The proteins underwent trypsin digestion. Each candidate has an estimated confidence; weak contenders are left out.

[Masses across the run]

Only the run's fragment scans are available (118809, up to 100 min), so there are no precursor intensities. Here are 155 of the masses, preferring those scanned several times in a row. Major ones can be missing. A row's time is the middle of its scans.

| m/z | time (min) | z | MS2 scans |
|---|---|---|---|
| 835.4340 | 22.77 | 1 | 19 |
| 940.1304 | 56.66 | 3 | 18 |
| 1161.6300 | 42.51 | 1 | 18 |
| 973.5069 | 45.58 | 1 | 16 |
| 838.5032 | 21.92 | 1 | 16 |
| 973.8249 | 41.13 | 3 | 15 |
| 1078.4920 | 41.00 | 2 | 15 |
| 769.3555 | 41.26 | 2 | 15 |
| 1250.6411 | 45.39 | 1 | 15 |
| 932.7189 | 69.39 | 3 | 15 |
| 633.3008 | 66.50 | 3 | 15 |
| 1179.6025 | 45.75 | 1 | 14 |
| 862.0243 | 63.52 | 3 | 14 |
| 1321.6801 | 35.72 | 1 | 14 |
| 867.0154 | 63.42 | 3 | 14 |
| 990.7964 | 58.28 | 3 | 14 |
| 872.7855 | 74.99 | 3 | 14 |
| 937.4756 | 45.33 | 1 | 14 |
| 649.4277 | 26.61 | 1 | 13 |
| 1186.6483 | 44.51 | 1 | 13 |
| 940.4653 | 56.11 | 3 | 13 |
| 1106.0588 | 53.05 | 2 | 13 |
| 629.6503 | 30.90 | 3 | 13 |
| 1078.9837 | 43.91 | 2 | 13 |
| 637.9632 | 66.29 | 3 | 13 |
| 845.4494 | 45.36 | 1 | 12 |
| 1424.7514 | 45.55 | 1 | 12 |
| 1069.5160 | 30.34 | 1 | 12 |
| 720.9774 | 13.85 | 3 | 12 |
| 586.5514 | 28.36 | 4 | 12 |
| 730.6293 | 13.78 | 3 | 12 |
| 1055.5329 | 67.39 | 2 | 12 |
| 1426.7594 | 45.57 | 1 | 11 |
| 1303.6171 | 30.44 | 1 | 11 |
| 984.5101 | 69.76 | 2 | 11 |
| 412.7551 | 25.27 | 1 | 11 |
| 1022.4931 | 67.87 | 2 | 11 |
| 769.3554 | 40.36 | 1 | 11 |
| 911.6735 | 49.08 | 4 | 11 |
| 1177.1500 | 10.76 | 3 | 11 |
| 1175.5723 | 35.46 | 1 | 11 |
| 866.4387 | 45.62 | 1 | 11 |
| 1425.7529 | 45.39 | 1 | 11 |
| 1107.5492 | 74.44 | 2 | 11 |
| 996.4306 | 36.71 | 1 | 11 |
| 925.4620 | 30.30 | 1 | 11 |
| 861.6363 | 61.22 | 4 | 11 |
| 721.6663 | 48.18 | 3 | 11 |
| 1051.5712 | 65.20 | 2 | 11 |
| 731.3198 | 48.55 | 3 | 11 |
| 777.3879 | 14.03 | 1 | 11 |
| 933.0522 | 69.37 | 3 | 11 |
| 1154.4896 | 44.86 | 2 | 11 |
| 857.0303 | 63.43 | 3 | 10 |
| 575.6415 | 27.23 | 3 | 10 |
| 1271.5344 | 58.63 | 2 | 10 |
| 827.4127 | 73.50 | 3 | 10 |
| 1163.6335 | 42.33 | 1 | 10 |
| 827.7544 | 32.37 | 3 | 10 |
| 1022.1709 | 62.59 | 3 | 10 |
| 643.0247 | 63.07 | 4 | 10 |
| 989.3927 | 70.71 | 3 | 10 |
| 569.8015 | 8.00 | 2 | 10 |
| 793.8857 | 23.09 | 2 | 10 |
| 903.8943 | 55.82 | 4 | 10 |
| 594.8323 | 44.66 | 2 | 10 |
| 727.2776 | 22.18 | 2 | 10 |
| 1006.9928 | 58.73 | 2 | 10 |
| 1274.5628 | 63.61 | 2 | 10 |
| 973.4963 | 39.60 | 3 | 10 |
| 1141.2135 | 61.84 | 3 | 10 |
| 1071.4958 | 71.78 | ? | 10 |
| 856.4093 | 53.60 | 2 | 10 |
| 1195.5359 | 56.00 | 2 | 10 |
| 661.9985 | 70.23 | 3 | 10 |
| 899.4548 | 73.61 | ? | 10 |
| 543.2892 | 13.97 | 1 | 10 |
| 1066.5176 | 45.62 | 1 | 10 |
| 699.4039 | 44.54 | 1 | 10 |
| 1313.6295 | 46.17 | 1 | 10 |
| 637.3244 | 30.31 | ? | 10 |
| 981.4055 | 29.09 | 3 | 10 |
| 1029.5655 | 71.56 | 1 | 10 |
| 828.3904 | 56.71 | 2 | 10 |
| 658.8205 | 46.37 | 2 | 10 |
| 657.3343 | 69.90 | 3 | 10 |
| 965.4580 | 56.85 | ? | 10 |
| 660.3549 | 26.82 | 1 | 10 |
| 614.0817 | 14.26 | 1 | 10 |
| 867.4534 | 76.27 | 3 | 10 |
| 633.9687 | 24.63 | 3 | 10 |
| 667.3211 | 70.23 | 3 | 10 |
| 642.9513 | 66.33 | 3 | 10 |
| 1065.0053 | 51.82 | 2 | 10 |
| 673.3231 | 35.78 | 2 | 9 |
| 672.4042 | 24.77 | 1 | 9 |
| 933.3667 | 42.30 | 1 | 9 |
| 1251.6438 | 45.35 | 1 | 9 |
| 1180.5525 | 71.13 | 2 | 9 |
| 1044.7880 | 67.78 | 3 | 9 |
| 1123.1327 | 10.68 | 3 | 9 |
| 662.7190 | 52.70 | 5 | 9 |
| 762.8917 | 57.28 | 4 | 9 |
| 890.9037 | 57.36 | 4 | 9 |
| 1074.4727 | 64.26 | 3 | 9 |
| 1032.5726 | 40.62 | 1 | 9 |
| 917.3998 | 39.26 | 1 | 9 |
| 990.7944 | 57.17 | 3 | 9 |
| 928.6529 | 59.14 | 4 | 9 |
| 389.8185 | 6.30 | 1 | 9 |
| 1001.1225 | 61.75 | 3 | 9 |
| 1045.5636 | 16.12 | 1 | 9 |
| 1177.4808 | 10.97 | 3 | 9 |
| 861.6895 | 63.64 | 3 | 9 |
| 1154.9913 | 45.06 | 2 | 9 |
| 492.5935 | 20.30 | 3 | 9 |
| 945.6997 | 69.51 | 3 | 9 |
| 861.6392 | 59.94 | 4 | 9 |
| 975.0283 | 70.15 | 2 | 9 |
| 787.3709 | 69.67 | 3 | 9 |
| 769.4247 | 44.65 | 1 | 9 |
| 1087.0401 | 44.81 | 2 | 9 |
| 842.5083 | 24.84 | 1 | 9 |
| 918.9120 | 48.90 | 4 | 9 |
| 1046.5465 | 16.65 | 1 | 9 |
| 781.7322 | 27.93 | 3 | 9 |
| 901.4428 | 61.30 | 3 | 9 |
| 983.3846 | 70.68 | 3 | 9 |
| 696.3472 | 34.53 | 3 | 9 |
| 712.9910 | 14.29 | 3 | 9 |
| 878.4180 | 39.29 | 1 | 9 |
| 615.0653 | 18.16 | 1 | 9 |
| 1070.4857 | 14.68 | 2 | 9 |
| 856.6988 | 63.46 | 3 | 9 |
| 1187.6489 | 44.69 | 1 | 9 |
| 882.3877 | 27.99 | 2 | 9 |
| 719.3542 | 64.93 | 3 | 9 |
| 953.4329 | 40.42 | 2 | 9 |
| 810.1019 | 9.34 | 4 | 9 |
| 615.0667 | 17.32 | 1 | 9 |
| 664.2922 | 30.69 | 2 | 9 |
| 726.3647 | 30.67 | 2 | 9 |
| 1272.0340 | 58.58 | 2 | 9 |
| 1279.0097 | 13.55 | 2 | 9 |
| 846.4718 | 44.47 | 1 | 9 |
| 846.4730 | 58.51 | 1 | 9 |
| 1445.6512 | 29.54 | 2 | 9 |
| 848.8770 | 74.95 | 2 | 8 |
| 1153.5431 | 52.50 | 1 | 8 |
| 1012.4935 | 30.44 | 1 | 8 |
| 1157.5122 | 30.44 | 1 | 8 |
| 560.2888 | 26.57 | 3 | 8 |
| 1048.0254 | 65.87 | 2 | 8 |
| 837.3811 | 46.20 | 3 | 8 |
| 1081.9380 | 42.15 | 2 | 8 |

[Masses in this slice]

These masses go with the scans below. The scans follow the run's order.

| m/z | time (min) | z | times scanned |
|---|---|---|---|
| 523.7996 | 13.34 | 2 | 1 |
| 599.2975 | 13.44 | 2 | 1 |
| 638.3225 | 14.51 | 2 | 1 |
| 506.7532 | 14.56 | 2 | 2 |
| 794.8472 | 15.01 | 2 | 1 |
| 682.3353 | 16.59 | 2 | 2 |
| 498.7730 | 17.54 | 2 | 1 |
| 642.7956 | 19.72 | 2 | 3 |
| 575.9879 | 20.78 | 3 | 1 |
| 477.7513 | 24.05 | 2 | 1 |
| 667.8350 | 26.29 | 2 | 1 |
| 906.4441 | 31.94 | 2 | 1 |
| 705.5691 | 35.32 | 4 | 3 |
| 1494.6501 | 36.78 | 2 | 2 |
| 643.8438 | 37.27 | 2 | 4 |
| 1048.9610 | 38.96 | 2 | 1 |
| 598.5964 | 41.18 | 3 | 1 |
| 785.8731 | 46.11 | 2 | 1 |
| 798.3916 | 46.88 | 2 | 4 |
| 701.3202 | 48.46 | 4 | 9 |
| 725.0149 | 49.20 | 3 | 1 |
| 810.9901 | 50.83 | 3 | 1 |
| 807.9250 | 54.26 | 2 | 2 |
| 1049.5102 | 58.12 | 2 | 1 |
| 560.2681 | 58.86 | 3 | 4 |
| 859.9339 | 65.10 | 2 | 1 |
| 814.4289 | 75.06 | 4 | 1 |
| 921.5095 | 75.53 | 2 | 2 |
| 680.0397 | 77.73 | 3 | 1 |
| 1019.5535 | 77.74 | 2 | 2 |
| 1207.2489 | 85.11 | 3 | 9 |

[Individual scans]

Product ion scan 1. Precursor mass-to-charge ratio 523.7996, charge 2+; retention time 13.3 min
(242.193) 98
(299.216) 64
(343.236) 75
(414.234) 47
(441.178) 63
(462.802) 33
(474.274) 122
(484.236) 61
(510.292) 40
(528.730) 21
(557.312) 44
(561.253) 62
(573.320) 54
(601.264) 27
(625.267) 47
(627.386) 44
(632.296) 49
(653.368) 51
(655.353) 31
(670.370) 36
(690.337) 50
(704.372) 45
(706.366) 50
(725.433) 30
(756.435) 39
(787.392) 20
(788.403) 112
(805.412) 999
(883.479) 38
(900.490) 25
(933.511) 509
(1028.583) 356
ID: IKTETPMVK (prob. 0.99)
Peak annotations:
| m/z | ion |
|---|---|
| 805.41 | y7 |
| 933.51 | y8 |
| 474.27 | y4 |
| 343.24 | b3 |
| 573.32 | b5 |
| 704.37 | y6 |
| 557.31 | y5-H2O |
| 670.37 | b6 |
| 900.49 | b8 |
| 787.39 | y7-H2O |

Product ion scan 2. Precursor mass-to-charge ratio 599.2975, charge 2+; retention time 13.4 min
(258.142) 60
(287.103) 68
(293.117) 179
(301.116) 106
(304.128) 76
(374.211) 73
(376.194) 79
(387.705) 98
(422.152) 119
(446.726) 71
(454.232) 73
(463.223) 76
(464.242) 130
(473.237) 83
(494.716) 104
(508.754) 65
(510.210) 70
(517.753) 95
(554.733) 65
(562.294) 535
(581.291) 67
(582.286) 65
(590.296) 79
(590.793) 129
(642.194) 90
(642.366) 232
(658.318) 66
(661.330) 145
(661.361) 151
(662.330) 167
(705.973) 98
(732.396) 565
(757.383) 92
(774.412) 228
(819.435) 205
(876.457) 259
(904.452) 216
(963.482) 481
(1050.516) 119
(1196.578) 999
ID: AYSGSAMRQAR (prob. 0.99)
Peak annotations:
| m/z | ion |
|---|---|
| 732.40 | y6 |
| 963.48 | y9 |
| 876.46 | y8 |
| 819.44 | y7 |
| 661.36 | y5 |
| 590.79 | precursor-NH3^2 |
| 473.24 | y9-H2O^2 |
| 590.30 | precursor-H2O^2 |
| 304.13 | b3-H2O |
| 374.21 | y3 |

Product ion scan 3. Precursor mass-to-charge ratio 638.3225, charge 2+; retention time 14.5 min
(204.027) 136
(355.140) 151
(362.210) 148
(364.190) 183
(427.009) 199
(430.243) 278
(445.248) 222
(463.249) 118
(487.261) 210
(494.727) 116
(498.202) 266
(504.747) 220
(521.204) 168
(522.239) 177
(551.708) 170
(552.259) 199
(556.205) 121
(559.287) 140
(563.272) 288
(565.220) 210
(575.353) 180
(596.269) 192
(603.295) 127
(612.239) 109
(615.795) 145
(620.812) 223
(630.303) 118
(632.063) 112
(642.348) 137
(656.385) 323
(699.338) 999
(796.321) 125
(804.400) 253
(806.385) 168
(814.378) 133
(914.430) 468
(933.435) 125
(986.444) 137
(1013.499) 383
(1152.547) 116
ID: VYVTNPDGSPAR (prob. 0.99)
Peak annotations:
| m/z | ion |
|---|---|
| 699.34 | y7 |
| 914.43 | y9 |
| 1013.50 | y10 |
| 430.24 | y4 |
| 445.25 | b4-H2O |
| 487.26 | y5 |
| 362.21 | b3 |
| 559.29 | b5-H2O |
| 933.44 | b9 |
| 463.25 | b4 |

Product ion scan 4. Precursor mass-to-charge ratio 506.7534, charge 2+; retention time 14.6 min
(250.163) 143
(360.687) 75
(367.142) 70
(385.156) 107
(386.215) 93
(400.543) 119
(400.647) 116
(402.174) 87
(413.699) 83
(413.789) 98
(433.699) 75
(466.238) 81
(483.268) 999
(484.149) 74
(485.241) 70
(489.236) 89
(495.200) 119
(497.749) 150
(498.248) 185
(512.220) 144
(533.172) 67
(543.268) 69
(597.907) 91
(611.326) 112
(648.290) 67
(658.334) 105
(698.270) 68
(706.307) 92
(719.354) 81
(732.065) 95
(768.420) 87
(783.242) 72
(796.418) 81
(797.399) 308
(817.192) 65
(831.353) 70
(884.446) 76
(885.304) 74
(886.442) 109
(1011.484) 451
ID: QSWQPPNR (prob. 0.99)
Peak annotations:
| m/z | ion |
|---|---|
| 483.27 | y4 |
| 797.40 | y6 |
| 498.25 | precursor-NH3^2 |
| 497.75 | precursor-H2O^2 |
| 512.22 | b4-H2O |
| 611.33 | y5 |
| 385.16 | b3-NH3 |
| 386.22 | y3 |
| 402.17 | b3 |
| 466.24 | y4-NH3 |
| 884.45 | y7 |

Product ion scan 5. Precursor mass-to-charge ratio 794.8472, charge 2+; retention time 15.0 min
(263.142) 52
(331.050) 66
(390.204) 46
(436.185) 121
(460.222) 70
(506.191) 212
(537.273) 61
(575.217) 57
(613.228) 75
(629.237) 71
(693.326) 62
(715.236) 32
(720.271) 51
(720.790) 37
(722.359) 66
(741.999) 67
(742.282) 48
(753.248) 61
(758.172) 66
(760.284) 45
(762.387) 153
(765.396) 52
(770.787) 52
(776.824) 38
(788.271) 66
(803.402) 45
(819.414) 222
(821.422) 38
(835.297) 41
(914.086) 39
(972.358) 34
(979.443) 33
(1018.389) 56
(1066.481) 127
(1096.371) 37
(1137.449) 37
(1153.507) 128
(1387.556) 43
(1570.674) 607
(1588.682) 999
ID: QGSYSSC[Carbamidomethyl]GPQFQSR (prob. 0.99)
Peak annotations:
| m/z | ion |
|---|---|
| 1588.68 | precursor |
| 819.41 | y7 |
| 506.19 | b5-NH3 |
| 762.39 | y6 |
| 1153.51 | y10 |
| 1066.48 | y9 |
| 436.19 | b4 |
| 537.27 | y4 |
| 753.25 | b7-NH3 |
| 390.20 | y3 |
| 979.44 | y8 |

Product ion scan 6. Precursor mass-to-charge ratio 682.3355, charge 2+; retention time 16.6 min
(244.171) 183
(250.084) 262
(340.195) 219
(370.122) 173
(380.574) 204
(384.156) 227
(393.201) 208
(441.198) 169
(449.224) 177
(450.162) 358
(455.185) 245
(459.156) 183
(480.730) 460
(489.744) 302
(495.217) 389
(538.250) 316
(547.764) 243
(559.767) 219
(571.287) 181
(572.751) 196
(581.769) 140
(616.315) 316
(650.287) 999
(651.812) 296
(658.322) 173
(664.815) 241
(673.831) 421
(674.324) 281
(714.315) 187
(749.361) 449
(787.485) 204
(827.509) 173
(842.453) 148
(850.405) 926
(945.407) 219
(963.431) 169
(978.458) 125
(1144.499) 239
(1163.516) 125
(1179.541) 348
ID: AISNQTVQESMR (prob. 0.99)
Peak annotations:
| m/z | ion |
|---|---|
| 650.29 | y5 |
| 850.41 | y7 |
| 480.73 | y8-H2O^2 |
| 749.36 | y6 |
| 673.83 | precursor-NH3^2 |
| 1179.54 | y10 |
| 538.25 | y9-NH3^2 |
| 489.74 | y8^2 |
| 842.45 | b8 |
| 581.77 | y10-NH3^2 |
| 978.46 | y8 |

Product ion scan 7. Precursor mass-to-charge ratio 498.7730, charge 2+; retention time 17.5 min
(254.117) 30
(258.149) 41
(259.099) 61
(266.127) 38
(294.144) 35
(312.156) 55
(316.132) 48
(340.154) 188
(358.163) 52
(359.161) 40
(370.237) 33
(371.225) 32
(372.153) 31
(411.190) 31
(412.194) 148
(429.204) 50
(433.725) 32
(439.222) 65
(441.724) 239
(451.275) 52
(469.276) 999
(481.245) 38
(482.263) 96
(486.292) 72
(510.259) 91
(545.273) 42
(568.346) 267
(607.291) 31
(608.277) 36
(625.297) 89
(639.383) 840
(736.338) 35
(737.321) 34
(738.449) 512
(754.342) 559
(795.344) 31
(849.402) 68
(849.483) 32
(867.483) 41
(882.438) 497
ID: EEVAVPAGPK (prob. 0.99)
Peak annotations:
| m/z | ion |
|---|---|
| 469.28 | y5 |
| 639.38 | y7 |
| 738.45 | y8 |
| 568.35 | y6 |
| 340.15 | b3-H2O |
| 510.26 | b5-H2O |
| 358.16 | b3 |
| 429.20 | b4 |
| 867.48 | y9 |
| 849.48 | y9-H2O |
| 411.19 | b4-H2O |

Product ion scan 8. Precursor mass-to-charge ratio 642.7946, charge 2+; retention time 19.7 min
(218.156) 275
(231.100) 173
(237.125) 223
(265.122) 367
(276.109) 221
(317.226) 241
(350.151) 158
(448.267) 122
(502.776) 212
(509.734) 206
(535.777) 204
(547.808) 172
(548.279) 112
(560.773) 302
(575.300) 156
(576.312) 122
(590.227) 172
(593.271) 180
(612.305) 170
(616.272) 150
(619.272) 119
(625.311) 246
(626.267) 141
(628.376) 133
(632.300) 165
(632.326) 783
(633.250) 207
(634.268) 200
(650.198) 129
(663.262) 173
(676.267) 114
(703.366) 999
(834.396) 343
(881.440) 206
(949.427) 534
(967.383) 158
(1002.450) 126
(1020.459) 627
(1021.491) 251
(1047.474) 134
ID: TYADMAGEEVAK (prob. 0.99)
Peak annotations:
| m/z | ion |
|---|---|
| 703.37 | y7 |
| 632.33 | y6 |
| 1020.46 | y10 |
| 949.43 | y9 |
| 265.12 | b2 |
| 834.40 | y8 |
| 237.13 | a2 |
| 634.27 | precursor-NH3^2 |
| 575.30 | y5 |
| 1002.45 | y10-H2O |

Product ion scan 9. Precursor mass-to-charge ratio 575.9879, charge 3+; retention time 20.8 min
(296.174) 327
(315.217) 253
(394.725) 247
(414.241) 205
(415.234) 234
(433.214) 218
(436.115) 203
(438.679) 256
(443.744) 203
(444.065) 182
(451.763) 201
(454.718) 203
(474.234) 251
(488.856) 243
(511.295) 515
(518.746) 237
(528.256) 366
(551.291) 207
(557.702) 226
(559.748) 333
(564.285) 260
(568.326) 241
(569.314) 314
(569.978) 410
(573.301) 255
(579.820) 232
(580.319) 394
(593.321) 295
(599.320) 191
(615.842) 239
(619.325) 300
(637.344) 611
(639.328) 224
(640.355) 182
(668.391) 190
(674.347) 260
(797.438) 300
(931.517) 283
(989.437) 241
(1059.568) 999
ID: LREHTPPVEVGPAAPR (prob. 0.90)
Peak annotations:
| m/z | ion |
|---|---|
| 1059.57 | b9 |
| 637.34 | b5 |
| 511.30 | y5 |
| 569.98 | precursor-H2O^3 |
| 619.33 | b5-H2O |
| 568.33 | y6 |
| 579.82 | b10^2 |
| 551.29 | y6-NH3 |
| 414.24 | y4 |
| 599.32 | b11-H2O^2 |

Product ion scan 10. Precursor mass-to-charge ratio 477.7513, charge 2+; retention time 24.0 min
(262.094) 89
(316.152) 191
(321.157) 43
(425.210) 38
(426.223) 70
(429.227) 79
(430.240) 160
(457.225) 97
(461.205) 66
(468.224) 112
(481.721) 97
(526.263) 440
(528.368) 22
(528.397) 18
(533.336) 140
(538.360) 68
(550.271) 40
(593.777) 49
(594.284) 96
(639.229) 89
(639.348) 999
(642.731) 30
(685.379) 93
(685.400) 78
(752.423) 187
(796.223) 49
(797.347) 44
ID: DSIITSYR (prob. 0.98)
Peak annotations:
| m/z | ion |
|---|---|
| 639.35 | y5 |
| 526.26 | y4 |
| 316.15 | b3 |
| 752.42 | y6 |
| 429.23 | b4 |
| 321.16 | y2-NH3 |
| 425.21 | y3 |

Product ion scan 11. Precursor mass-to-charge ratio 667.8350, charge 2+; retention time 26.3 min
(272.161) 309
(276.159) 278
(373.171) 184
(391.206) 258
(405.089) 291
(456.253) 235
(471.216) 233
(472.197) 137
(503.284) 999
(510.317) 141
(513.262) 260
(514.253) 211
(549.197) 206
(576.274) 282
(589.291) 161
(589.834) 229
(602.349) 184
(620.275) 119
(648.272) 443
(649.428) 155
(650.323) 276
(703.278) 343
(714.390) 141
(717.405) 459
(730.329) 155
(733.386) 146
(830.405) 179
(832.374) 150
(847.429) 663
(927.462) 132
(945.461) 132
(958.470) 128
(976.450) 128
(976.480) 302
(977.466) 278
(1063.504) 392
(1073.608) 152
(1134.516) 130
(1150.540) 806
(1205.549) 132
ID: AISSENMVLNEK (prob. 0.99)
Peak annotations:
| m/z | ion |
|---|---|
| 503.28 | y4 |
| 1150.54 | y10 |
| 847.43 | y7 |
| 1063.50 | y9 |
| 272.16 | b3 |
| 976.48 | y8 |
| 276.16 | y2 |
| 373.17 | y3-NH3 |
| 602.35 | y5 |
| 830.41 | y7-NH3 |
| 832.37 | b8 |
| 733.39 | y6 |
| 927.46 | b9-H2O |
| 945.46 | b9 |
| 958.47 | y8-H2O |

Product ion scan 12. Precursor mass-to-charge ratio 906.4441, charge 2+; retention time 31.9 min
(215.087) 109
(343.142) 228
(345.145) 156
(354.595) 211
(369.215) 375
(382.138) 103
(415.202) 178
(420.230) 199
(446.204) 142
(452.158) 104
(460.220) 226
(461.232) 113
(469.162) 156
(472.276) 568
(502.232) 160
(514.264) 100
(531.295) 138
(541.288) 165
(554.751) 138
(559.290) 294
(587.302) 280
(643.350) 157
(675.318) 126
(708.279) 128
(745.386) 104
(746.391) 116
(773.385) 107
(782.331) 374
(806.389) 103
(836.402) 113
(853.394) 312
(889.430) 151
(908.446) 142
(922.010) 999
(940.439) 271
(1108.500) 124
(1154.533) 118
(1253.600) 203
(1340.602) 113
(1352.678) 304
ID: VTC[Carbamidomethyl]VVVDVSHEDPEVK (prob. 0.99)
Peak annotations:
| m/z | ion |
|---|---|
| 472.28 | y4 |
| 853.39 | y7 |
| 1352.68 | y12 |
| 559.29 | b5 |
| 587.30 | y5 |
| 940.44 | y8 |
| 343.14 | b3-H2O |
| 460.22 | b4 |
| 1253.60 | y11 |
| 541.29 | b5-H2O |
| 531.30 | a5 |
| 1154.53 | y10 |
| 1340.60 | b12 |
| 773.39 | b7 |
| 745.39 | a7 |
| 382.14 | int(HED) |
| 806.39 | y14^2 |

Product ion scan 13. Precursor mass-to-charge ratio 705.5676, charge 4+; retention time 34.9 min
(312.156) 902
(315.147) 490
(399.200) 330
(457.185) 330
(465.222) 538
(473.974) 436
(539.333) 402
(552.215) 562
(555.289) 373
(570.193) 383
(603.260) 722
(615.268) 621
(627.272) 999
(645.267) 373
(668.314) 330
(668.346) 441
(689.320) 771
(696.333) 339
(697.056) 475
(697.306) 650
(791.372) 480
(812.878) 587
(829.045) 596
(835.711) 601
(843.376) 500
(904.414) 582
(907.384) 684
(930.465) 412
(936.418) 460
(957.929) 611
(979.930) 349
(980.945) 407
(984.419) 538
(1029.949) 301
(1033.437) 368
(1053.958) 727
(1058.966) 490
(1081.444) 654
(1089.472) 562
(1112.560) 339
ID: WQEGNVFSC[Carbamidomethyl]SVM[Oxidation]HEALHN[Deamidated]HYTQK (prob. 0.40) or WQEGNVFSC[Carbamidomethyl]SVM[Oxidation]HEALHNHYTQ[Deamidated]K (prob. 0.30) or WQEGNVFSC[Carbamidomethyl]SVMH[Oxidation]EALHN[Deamidated]HYTQK (prob. 0.10)
Peak annotations, assuming the first:
| m/z | ion |
|---|---|
| 697.31 | b6-NH3 |
| 615.27 | b5 |
| 835.71 | y21^3 |
| 812.88 | y13^2 |
| 904.41 | y15-CH4SO^2 |
| 843.38 | b7-H2O |
| 315.15 | b2 |
| 791.37 | y6 |
| 936.42 | y15^2 |
| 979.93 | y16^2 |
| 1112.56 | y9 |

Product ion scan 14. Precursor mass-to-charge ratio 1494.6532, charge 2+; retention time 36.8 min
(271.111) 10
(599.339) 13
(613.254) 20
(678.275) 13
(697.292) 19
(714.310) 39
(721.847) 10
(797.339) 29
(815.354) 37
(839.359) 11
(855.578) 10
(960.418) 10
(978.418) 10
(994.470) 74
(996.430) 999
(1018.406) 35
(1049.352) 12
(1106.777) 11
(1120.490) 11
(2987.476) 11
ID: unassigned

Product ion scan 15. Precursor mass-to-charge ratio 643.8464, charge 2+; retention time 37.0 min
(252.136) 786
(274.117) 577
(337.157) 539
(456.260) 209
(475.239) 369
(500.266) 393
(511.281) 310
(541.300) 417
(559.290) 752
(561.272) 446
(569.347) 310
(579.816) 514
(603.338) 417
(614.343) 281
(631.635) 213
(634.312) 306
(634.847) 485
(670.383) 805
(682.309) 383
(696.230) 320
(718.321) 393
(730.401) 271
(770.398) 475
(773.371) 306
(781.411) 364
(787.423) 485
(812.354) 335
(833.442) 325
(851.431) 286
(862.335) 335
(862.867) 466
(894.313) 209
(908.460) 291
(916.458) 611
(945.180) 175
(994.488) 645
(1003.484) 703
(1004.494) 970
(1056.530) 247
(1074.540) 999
ID: VLASEGQAGLWR (prob. 0.45) or VIASEGQAGLWR (prob. 0.45)
Peak annotations, assuming the first:
| m/z | ion |
|---|---|
| 1074.54 | y10 |
| 1003.48 | y9 |
| 916.46 | y8 |
| 634.85 | precursor-H2O^2 |
| 787.42 | y7 |
| 770.40 | y7-NH3 |
| 500.27 | b5 |
| 730.40 | y6 |
| 1056.53 | y10-H2O |

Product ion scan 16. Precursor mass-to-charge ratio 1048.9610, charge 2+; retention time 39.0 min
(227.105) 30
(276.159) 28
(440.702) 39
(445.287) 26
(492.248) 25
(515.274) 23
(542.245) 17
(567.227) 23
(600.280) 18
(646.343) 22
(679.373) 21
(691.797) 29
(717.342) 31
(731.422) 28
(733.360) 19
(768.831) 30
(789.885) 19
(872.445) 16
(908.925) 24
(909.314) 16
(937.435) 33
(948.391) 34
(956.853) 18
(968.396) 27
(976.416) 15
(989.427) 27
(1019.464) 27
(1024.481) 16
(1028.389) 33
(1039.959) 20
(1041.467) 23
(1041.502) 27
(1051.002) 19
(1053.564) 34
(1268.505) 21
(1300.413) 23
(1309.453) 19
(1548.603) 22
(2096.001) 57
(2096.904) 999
ID: no peptide assigned

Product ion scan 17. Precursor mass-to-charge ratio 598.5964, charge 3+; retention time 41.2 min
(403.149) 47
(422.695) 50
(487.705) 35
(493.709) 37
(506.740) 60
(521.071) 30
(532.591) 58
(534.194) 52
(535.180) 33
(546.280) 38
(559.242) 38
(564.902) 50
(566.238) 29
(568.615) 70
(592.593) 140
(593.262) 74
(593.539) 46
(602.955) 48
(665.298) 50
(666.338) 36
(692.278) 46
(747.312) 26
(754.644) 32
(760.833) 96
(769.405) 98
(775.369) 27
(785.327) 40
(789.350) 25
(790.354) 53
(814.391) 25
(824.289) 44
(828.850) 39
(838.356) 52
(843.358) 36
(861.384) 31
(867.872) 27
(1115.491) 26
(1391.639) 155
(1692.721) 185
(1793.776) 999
ID: TN[Deamidated]GEMFTHTFSETYK (prob. 0.98)
Peak annotations:
| m/z | ion |
|---|---|
| 1793.78 | precursor |
| 1692.72 | y14 |
| 1391.64 | y11 |
| 592.59 | precursor-H2O^3 |
| 760.83 | y12^2 |
| 506.74 | y8^2 |
| 838.36 | y14-NH3^2 |
| 534.19 | b5 |
| 403.15 | b4 |
| 692.28 | b12^2 |
| 789.35 | y13^2 |

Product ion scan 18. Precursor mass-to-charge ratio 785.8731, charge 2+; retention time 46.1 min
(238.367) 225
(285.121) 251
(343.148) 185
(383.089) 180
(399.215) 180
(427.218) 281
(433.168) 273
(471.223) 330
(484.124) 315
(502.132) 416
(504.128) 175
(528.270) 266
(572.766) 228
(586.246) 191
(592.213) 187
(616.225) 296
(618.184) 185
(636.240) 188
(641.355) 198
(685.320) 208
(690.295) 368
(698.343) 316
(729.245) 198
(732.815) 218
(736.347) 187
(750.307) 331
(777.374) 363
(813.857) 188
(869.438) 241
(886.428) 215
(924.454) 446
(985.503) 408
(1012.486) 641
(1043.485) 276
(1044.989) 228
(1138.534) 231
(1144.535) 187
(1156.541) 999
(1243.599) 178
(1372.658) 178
ID: TPEVTC[Carbamidomethyl]VVVDVSHE (prob. 0.99)
Peak annotations:
| m/z | ion |
|---|---|
| 985.50 | b9 |
| 777.37 | precursor-NH3^2 |
| 471.22 | y4 |
| 427.22 | b4 |
| 1043.49 | y9 |
| 528.27 | b5 |
| 285.12 | y2 |
| 572.77 | y10^2 |
| 886.43 | b8 |
| 685.32 | y6 |
| 586.25 | y5 |
| 1144.54 | y10 |
| 1243.60 | y11 |
| 1372.66 | y12 |

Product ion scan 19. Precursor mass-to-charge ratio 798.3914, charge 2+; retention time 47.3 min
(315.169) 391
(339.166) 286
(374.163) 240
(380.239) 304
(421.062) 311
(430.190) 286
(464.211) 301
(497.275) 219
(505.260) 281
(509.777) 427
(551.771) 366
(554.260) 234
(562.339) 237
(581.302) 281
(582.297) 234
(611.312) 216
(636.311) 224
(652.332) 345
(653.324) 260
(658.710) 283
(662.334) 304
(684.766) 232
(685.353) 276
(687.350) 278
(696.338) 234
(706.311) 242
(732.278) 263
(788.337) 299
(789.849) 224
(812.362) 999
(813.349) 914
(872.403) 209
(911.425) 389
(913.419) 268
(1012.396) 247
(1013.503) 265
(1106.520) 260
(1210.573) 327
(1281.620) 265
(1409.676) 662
ID: SVQAGELVC[Carbamidomethyl]FDSGVK (prob. 0.99)
Peak annotations:
| m/z | ion |
|---|---|
| 812.36 | y7 |
| 1409.68 | y13 |
| 315.17 | b3 |
| 911.43 | y8 |
| 652.33 | y6 |
| 1210.57 | y11 |
| 505.26 | y5 |
| 685.35 | b7 |
| 1281.62 | y12 |
| 554.26 | b6-H2O |
| 696.34 | y13-H2O^2 |

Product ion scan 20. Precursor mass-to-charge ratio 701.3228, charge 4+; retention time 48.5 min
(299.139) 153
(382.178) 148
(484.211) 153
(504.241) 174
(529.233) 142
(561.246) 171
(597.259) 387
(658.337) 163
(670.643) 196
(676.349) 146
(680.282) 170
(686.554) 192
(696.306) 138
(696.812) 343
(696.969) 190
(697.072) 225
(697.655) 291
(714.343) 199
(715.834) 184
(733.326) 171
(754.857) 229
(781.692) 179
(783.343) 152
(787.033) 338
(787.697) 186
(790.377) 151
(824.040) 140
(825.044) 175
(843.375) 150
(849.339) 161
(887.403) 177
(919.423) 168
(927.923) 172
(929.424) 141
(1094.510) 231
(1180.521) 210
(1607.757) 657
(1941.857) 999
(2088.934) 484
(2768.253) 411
ID: WQQGNVFSC[Carbamidomethyl]SVMHEALHNHYTQK isolated at M+1 (prob. 0.45) or WQEGNVFSC[Carbamidomethyl]SVMHEALHNHYTQK (prob. 0.40)
Peak annotations, assuming the first:
| m/z | ion |
|---|---|
| 1941.86 | y16 |
| 1607.76 | y13 |
| 2088.93 | y17 |
| 696.81 | precursor-NH3^4 |
| 787.03 | y20^3 |
| 1094.51 | y18^2 |
| 754.86 | y12^2 |
| 927.92 | y15^2 |
| 919.42 | y15-NH3^2 |
| 658.34 | y5-H2O |
| 790.38 | y6 |
| 843.38 | b7-NH3 |
| 676.35 | y5 |
| 929.42 | b8-H2O |
| 696.31 | b6-NH3 |

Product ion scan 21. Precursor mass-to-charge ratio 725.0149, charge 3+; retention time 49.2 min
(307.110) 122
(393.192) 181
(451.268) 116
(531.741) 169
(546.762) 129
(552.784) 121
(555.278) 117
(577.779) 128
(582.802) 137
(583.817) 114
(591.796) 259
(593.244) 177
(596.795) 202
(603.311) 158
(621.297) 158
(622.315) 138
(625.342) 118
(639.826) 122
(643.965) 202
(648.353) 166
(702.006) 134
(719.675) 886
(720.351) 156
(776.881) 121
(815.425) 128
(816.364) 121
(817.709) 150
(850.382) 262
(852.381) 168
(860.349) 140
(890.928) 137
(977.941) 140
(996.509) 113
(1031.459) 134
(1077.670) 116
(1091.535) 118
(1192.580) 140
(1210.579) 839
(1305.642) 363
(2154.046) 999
ID: no reliable match

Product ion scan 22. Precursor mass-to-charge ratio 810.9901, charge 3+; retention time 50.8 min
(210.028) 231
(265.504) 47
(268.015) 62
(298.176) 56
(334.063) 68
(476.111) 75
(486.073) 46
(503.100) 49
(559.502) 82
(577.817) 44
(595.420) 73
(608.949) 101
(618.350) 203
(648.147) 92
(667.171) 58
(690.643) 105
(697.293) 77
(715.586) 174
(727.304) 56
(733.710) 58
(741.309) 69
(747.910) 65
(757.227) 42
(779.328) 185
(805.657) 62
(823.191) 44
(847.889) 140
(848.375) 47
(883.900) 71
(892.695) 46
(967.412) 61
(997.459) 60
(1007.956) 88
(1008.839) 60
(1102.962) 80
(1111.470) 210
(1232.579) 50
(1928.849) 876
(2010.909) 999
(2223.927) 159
ID: unknown

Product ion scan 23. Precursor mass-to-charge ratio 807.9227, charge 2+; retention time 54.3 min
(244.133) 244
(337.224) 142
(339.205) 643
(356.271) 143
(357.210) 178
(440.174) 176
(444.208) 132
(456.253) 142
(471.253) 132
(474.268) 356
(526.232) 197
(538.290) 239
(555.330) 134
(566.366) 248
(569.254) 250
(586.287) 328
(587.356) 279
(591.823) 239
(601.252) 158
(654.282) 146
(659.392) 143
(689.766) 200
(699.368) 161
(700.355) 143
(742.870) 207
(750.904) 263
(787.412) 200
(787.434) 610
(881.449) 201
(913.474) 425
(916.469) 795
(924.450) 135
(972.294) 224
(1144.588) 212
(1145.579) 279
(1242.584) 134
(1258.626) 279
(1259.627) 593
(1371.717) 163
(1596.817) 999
ID: N[Deamidated]KLNDLEEALQQAK (prob. 0.80)
Peak annotations:
| m/z | ion |
|---|---|
| 916.47 | y8 |
| 339.21 | b3-H2O |
| 787.43 | y7 |
| 474.27 | y4 |
| 586.29 | b5 |
| 587.36 | y5 |
| 1258.63 | y11 |
| 569.25 | b5-NH3 |
| 244.13 | b2 |
| 1144.59 | y10 |
| 357.21 | b3 |
| 1371.72 | y12 |
| 699.37 | b6 |
| 471.25 | b4 |

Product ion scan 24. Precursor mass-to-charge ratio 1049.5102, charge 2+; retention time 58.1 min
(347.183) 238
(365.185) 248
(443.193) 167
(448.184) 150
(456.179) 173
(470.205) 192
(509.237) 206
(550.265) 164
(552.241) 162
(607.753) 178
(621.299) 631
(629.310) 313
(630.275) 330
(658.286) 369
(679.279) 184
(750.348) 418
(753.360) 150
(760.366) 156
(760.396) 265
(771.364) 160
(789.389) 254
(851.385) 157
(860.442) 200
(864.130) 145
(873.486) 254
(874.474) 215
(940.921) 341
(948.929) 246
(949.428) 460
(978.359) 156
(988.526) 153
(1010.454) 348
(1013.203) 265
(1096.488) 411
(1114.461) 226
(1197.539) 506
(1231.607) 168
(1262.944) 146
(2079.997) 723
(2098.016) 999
ID: no reliable match

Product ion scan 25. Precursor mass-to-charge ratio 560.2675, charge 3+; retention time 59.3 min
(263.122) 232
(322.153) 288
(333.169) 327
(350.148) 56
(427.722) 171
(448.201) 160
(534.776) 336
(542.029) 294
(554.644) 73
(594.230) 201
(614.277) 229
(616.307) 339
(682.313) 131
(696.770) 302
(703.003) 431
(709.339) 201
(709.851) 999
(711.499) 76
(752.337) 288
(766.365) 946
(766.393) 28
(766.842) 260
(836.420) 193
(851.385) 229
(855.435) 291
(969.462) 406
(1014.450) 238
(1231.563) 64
ID: unidentified

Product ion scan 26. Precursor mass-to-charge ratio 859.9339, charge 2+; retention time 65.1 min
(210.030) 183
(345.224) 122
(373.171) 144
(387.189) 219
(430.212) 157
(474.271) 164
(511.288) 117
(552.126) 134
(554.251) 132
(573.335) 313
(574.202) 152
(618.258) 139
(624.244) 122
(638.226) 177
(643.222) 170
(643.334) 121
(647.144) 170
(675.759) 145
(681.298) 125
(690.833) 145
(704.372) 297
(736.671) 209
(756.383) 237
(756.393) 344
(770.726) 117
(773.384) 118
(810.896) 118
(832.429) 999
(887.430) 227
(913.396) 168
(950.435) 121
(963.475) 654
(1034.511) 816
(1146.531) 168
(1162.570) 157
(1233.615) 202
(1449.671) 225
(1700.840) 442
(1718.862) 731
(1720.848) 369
ID: VGITDAQAMQMVEGLR (prob. 0.99)
Peak annotations:
| m/z | ion |
|---|---|
| 832.43 | y7 |
| 1034.51 | y9 |
| 1718.86 | precursor |
| 963.48 | y8 |
| 756.39 | b8 |
| 573.34 | y5 |
| 704.37 | y6 |
| 887.43 | b9 |
| 1449.67 | y13 |
| 387.19 | int(GITD) |
| 1233.62 | y11 |
| 1146.53 | b11 |
| 474.27 | y4 |
| 1162.57 | y10 |
| 345.22 | y3 |
| 773.38 | y14-NH3^2 |

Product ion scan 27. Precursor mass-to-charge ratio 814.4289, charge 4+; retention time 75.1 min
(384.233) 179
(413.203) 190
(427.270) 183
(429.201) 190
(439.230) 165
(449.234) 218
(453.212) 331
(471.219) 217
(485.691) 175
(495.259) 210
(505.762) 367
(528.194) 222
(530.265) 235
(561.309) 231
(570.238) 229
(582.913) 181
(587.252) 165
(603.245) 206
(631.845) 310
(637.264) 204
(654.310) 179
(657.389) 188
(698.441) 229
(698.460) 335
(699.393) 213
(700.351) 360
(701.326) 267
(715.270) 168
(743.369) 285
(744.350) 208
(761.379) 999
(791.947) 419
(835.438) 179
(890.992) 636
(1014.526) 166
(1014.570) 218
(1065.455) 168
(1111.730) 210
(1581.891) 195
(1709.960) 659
ID: EAIKGDFPTSEVEAAGAALAAELEADPAAALKK (prob. 0.60)
Peak annotations:
| m/z | ion |
|---|---|
| 761.38 | b7 |
| 1709.96 | y18 |
| 890.99 | y19^2 |
| 698.46 | y7 |
| 743.37 | b7-H2O |
| 699.39 | y14^2 |
| 744.35 | b7-NH3 |
| 1581.89 | y16 |
| 429.20 | int(EVEA) |

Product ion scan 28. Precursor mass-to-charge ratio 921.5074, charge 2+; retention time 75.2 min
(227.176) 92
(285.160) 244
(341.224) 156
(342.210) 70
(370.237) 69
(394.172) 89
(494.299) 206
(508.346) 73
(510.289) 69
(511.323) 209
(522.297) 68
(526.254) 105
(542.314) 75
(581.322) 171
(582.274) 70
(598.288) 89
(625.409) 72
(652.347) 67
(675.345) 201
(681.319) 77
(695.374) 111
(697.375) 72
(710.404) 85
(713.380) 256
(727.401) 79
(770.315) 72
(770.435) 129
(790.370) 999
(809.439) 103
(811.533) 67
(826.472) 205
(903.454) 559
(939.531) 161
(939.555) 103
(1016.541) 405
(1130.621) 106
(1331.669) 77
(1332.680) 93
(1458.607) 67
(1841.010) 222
ID: AVNILSDILLN[Deamidated]SNLDAR (prob. 0.90)
Peak annotations:
| m/z | ion |
|---|---|
| 790.37 | y7 |
| 903.45 | y8 |
| 1016.54 | y9 |
| 713.38 | b7 |
| 285.16 | b3 |
| 511.32 | b5 |
| 494.30 | b5-NH3 |
| 826.47 | b8 |
| 675.35 | y6 |
| 581.32 | b6-NH3 |
| 770.44 | y14-H2O^2 |
| 695.37 | b7-H2O |
| 809.44 | b8-NH3 |
| 939.56 | b9 |
| 1332.68 | y12 isotope |
| 227.18 | int(IL) |
| 1331.67 | y12 |

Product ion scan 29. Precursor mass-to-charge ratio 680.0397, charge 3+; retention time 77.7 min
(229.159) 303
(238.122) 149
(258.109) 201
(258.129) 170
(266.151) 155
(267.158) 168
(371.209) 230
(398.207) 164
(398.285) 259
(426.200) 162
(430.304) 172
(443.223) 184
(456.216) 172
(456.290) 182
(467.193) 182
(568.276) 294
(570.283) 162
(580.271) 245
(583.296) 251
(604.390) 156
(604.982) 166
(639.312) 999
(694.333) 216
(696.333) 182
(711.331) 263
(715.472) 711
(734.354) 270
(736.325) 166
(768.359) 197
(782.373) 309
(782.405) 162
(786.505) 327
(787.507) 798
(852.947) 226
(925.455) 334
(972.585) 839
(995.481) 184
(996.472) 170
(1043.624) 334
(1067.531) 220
ID: AGVEAPADAAAAAWALATLAVK (prob. 0.90)
Peak annotations:
| m/z | ion |
|---|---|
| 972.59 | y9 |
| 715.47 | y7 |
| 1043.62 | y10 |
| 786.51 | y8 |
| 782.37 | b9 |
| 229.16 | y2-NH3 |
| 711.33 | b8 |
| 371.21 | int(WAL) |
| 258.11 | int(ADA) |
| 995.48 | b12 |
| 430.30 | y4 |
| 426.20 | int(PADAA) |

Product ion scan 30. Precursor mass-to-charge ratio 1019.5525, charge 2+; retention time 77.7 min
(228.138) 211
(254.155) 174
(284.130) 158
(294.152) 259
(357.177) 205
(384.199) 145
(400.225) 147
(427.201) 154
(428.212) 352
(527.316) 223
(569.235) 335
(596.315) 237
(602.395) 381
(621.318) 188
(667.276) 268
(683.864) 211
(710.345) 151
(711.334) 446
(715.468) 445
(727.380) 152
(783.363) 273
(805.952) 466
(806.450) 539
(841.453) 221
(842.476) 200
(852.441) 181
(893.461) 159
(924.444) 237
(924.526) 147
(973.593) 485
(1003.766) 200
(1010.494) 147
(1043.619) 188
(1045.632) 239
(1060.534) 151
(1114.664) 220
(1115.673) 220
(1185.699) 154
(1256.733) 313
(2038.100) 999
The same neutral mass as scan 29, in a different charge state and at about the same time. Recurring here: that scan's b8, y7 and y10.
ID: AGVEAPADAAAAAWALATLAVK (prob. 0.99)
Peak annotations:
| m/z | ion |
|---|---|
| 2038.10 | precursor |
| 806.45 | y17^2 isotope |
| 805.95 | y17^2 |
| 711.33 | b8 |
| 715.47 | y7 |
| 602.40 | y6 |
| 428.21 | b5 |
| 1256.73 | y13 |
| 596.32 | b7 |
| 924.44 | b11 |
| 841.45 | y18^2 |
| 1114.66 | y11 |
| 1115.67 | y11 isotope |
| 228.14 | b3 |
| 357.18 | b4 |
| 1043.62 | y10 |
| 1185.70 | y12 |

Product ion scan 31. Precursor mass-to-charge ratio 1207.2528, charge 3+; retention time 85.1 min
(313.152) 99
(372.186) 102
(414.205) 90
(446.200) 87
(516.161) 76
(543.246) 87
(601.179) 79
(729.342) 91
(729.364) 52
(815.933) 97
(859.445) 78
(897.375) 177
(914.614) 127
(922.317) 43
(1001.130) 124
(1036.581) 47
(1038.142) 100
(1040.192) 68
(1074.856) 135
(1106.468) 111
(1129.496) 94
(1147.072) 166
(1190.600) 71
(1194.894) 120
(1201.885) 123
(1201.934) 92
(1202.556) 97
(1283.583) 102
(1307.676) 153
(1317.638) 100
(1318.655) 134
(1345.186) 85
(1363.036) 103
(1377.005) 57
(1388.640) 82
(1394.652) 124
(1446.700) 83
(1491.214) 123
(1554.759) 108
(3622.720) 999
ID: unidentified

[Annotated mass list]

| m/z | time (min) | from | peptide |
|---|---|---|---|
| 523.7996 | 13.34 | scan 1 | IKTETPMVK |
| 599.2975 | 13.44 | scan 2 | AYSGSAMRQAR |
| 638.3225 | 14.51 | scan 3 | VYVTNPDGSPAR |
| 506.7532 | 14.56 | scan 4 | QSWQPPNR |
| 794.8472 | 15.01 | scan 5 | QGSYSSC[Carbamidomethyl]GPQFQSR |
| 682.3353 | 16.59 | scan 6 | AISNQTVQESMR |
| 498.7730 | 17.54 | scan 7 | EEVAVPAGPK |
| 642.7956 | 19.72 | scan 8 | TYADMAGEEVAK |
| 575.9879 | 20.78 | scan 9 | LREHTPPVEVGPAAPR |
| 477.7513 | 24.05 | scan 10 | DSIITSYR |
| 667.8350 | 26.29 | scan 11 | AISSENMVLNEK |
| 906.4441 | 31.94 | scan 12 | VTC[Carbamidomethyl]VVVDVSHEDPEVK |
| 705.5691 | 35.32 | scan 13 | WQEGNVFSC[Carbamidomethyl]SVM[Oxidation]HEALHN[Deamidated]HYTQK (only a guess) |
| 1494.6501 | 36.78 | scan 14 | unassigned |
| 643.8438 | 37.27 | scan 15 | VLASEGQAGLWR (I or L uncertain) |
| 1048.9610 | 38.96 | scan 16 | unassigned |
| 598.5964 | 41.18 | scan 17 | TN[Deamidated]GEMFTHTFSETYK |
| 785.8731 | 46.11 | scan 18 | TPEVTC[Carbamidomethyl]VVVDVSHE |
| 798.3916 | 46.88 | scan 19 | SVQAGELVC[Carbamidomethyl]FDSGVK |
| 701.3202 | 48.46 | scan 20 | WQQGNVFSC[Carbamidomethyl]SVMHEALHNHYTQK isolated at M+1 (only a guess) |
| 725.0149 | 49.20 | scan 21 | unassigned |
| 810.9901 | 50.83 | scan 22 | unassigned |
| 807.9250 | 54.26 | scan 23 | N[Deamidated]KLNDLEEALQQAK (uncertain) |
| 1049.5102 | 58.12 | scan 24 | unassigned |
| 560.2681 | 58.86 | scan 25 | unassigned |
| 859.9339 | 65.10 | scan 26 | VGITDAQAMQMVEGLR |
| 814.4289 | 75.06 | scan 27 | EAIKGDFPTSEVEAAGAALAAELEADPAAALKK (uncertain) |
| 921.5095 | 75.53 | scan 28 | AVNILSDILLN[Deamidated]SNLDAR |
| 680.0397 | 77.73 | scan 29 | AGVEAPADAAAAAWALATLAVK |
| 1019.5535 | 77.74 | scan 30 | AGVEAPADAAAAAWALATLAVK |
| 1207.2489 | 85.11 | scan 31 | unassigned |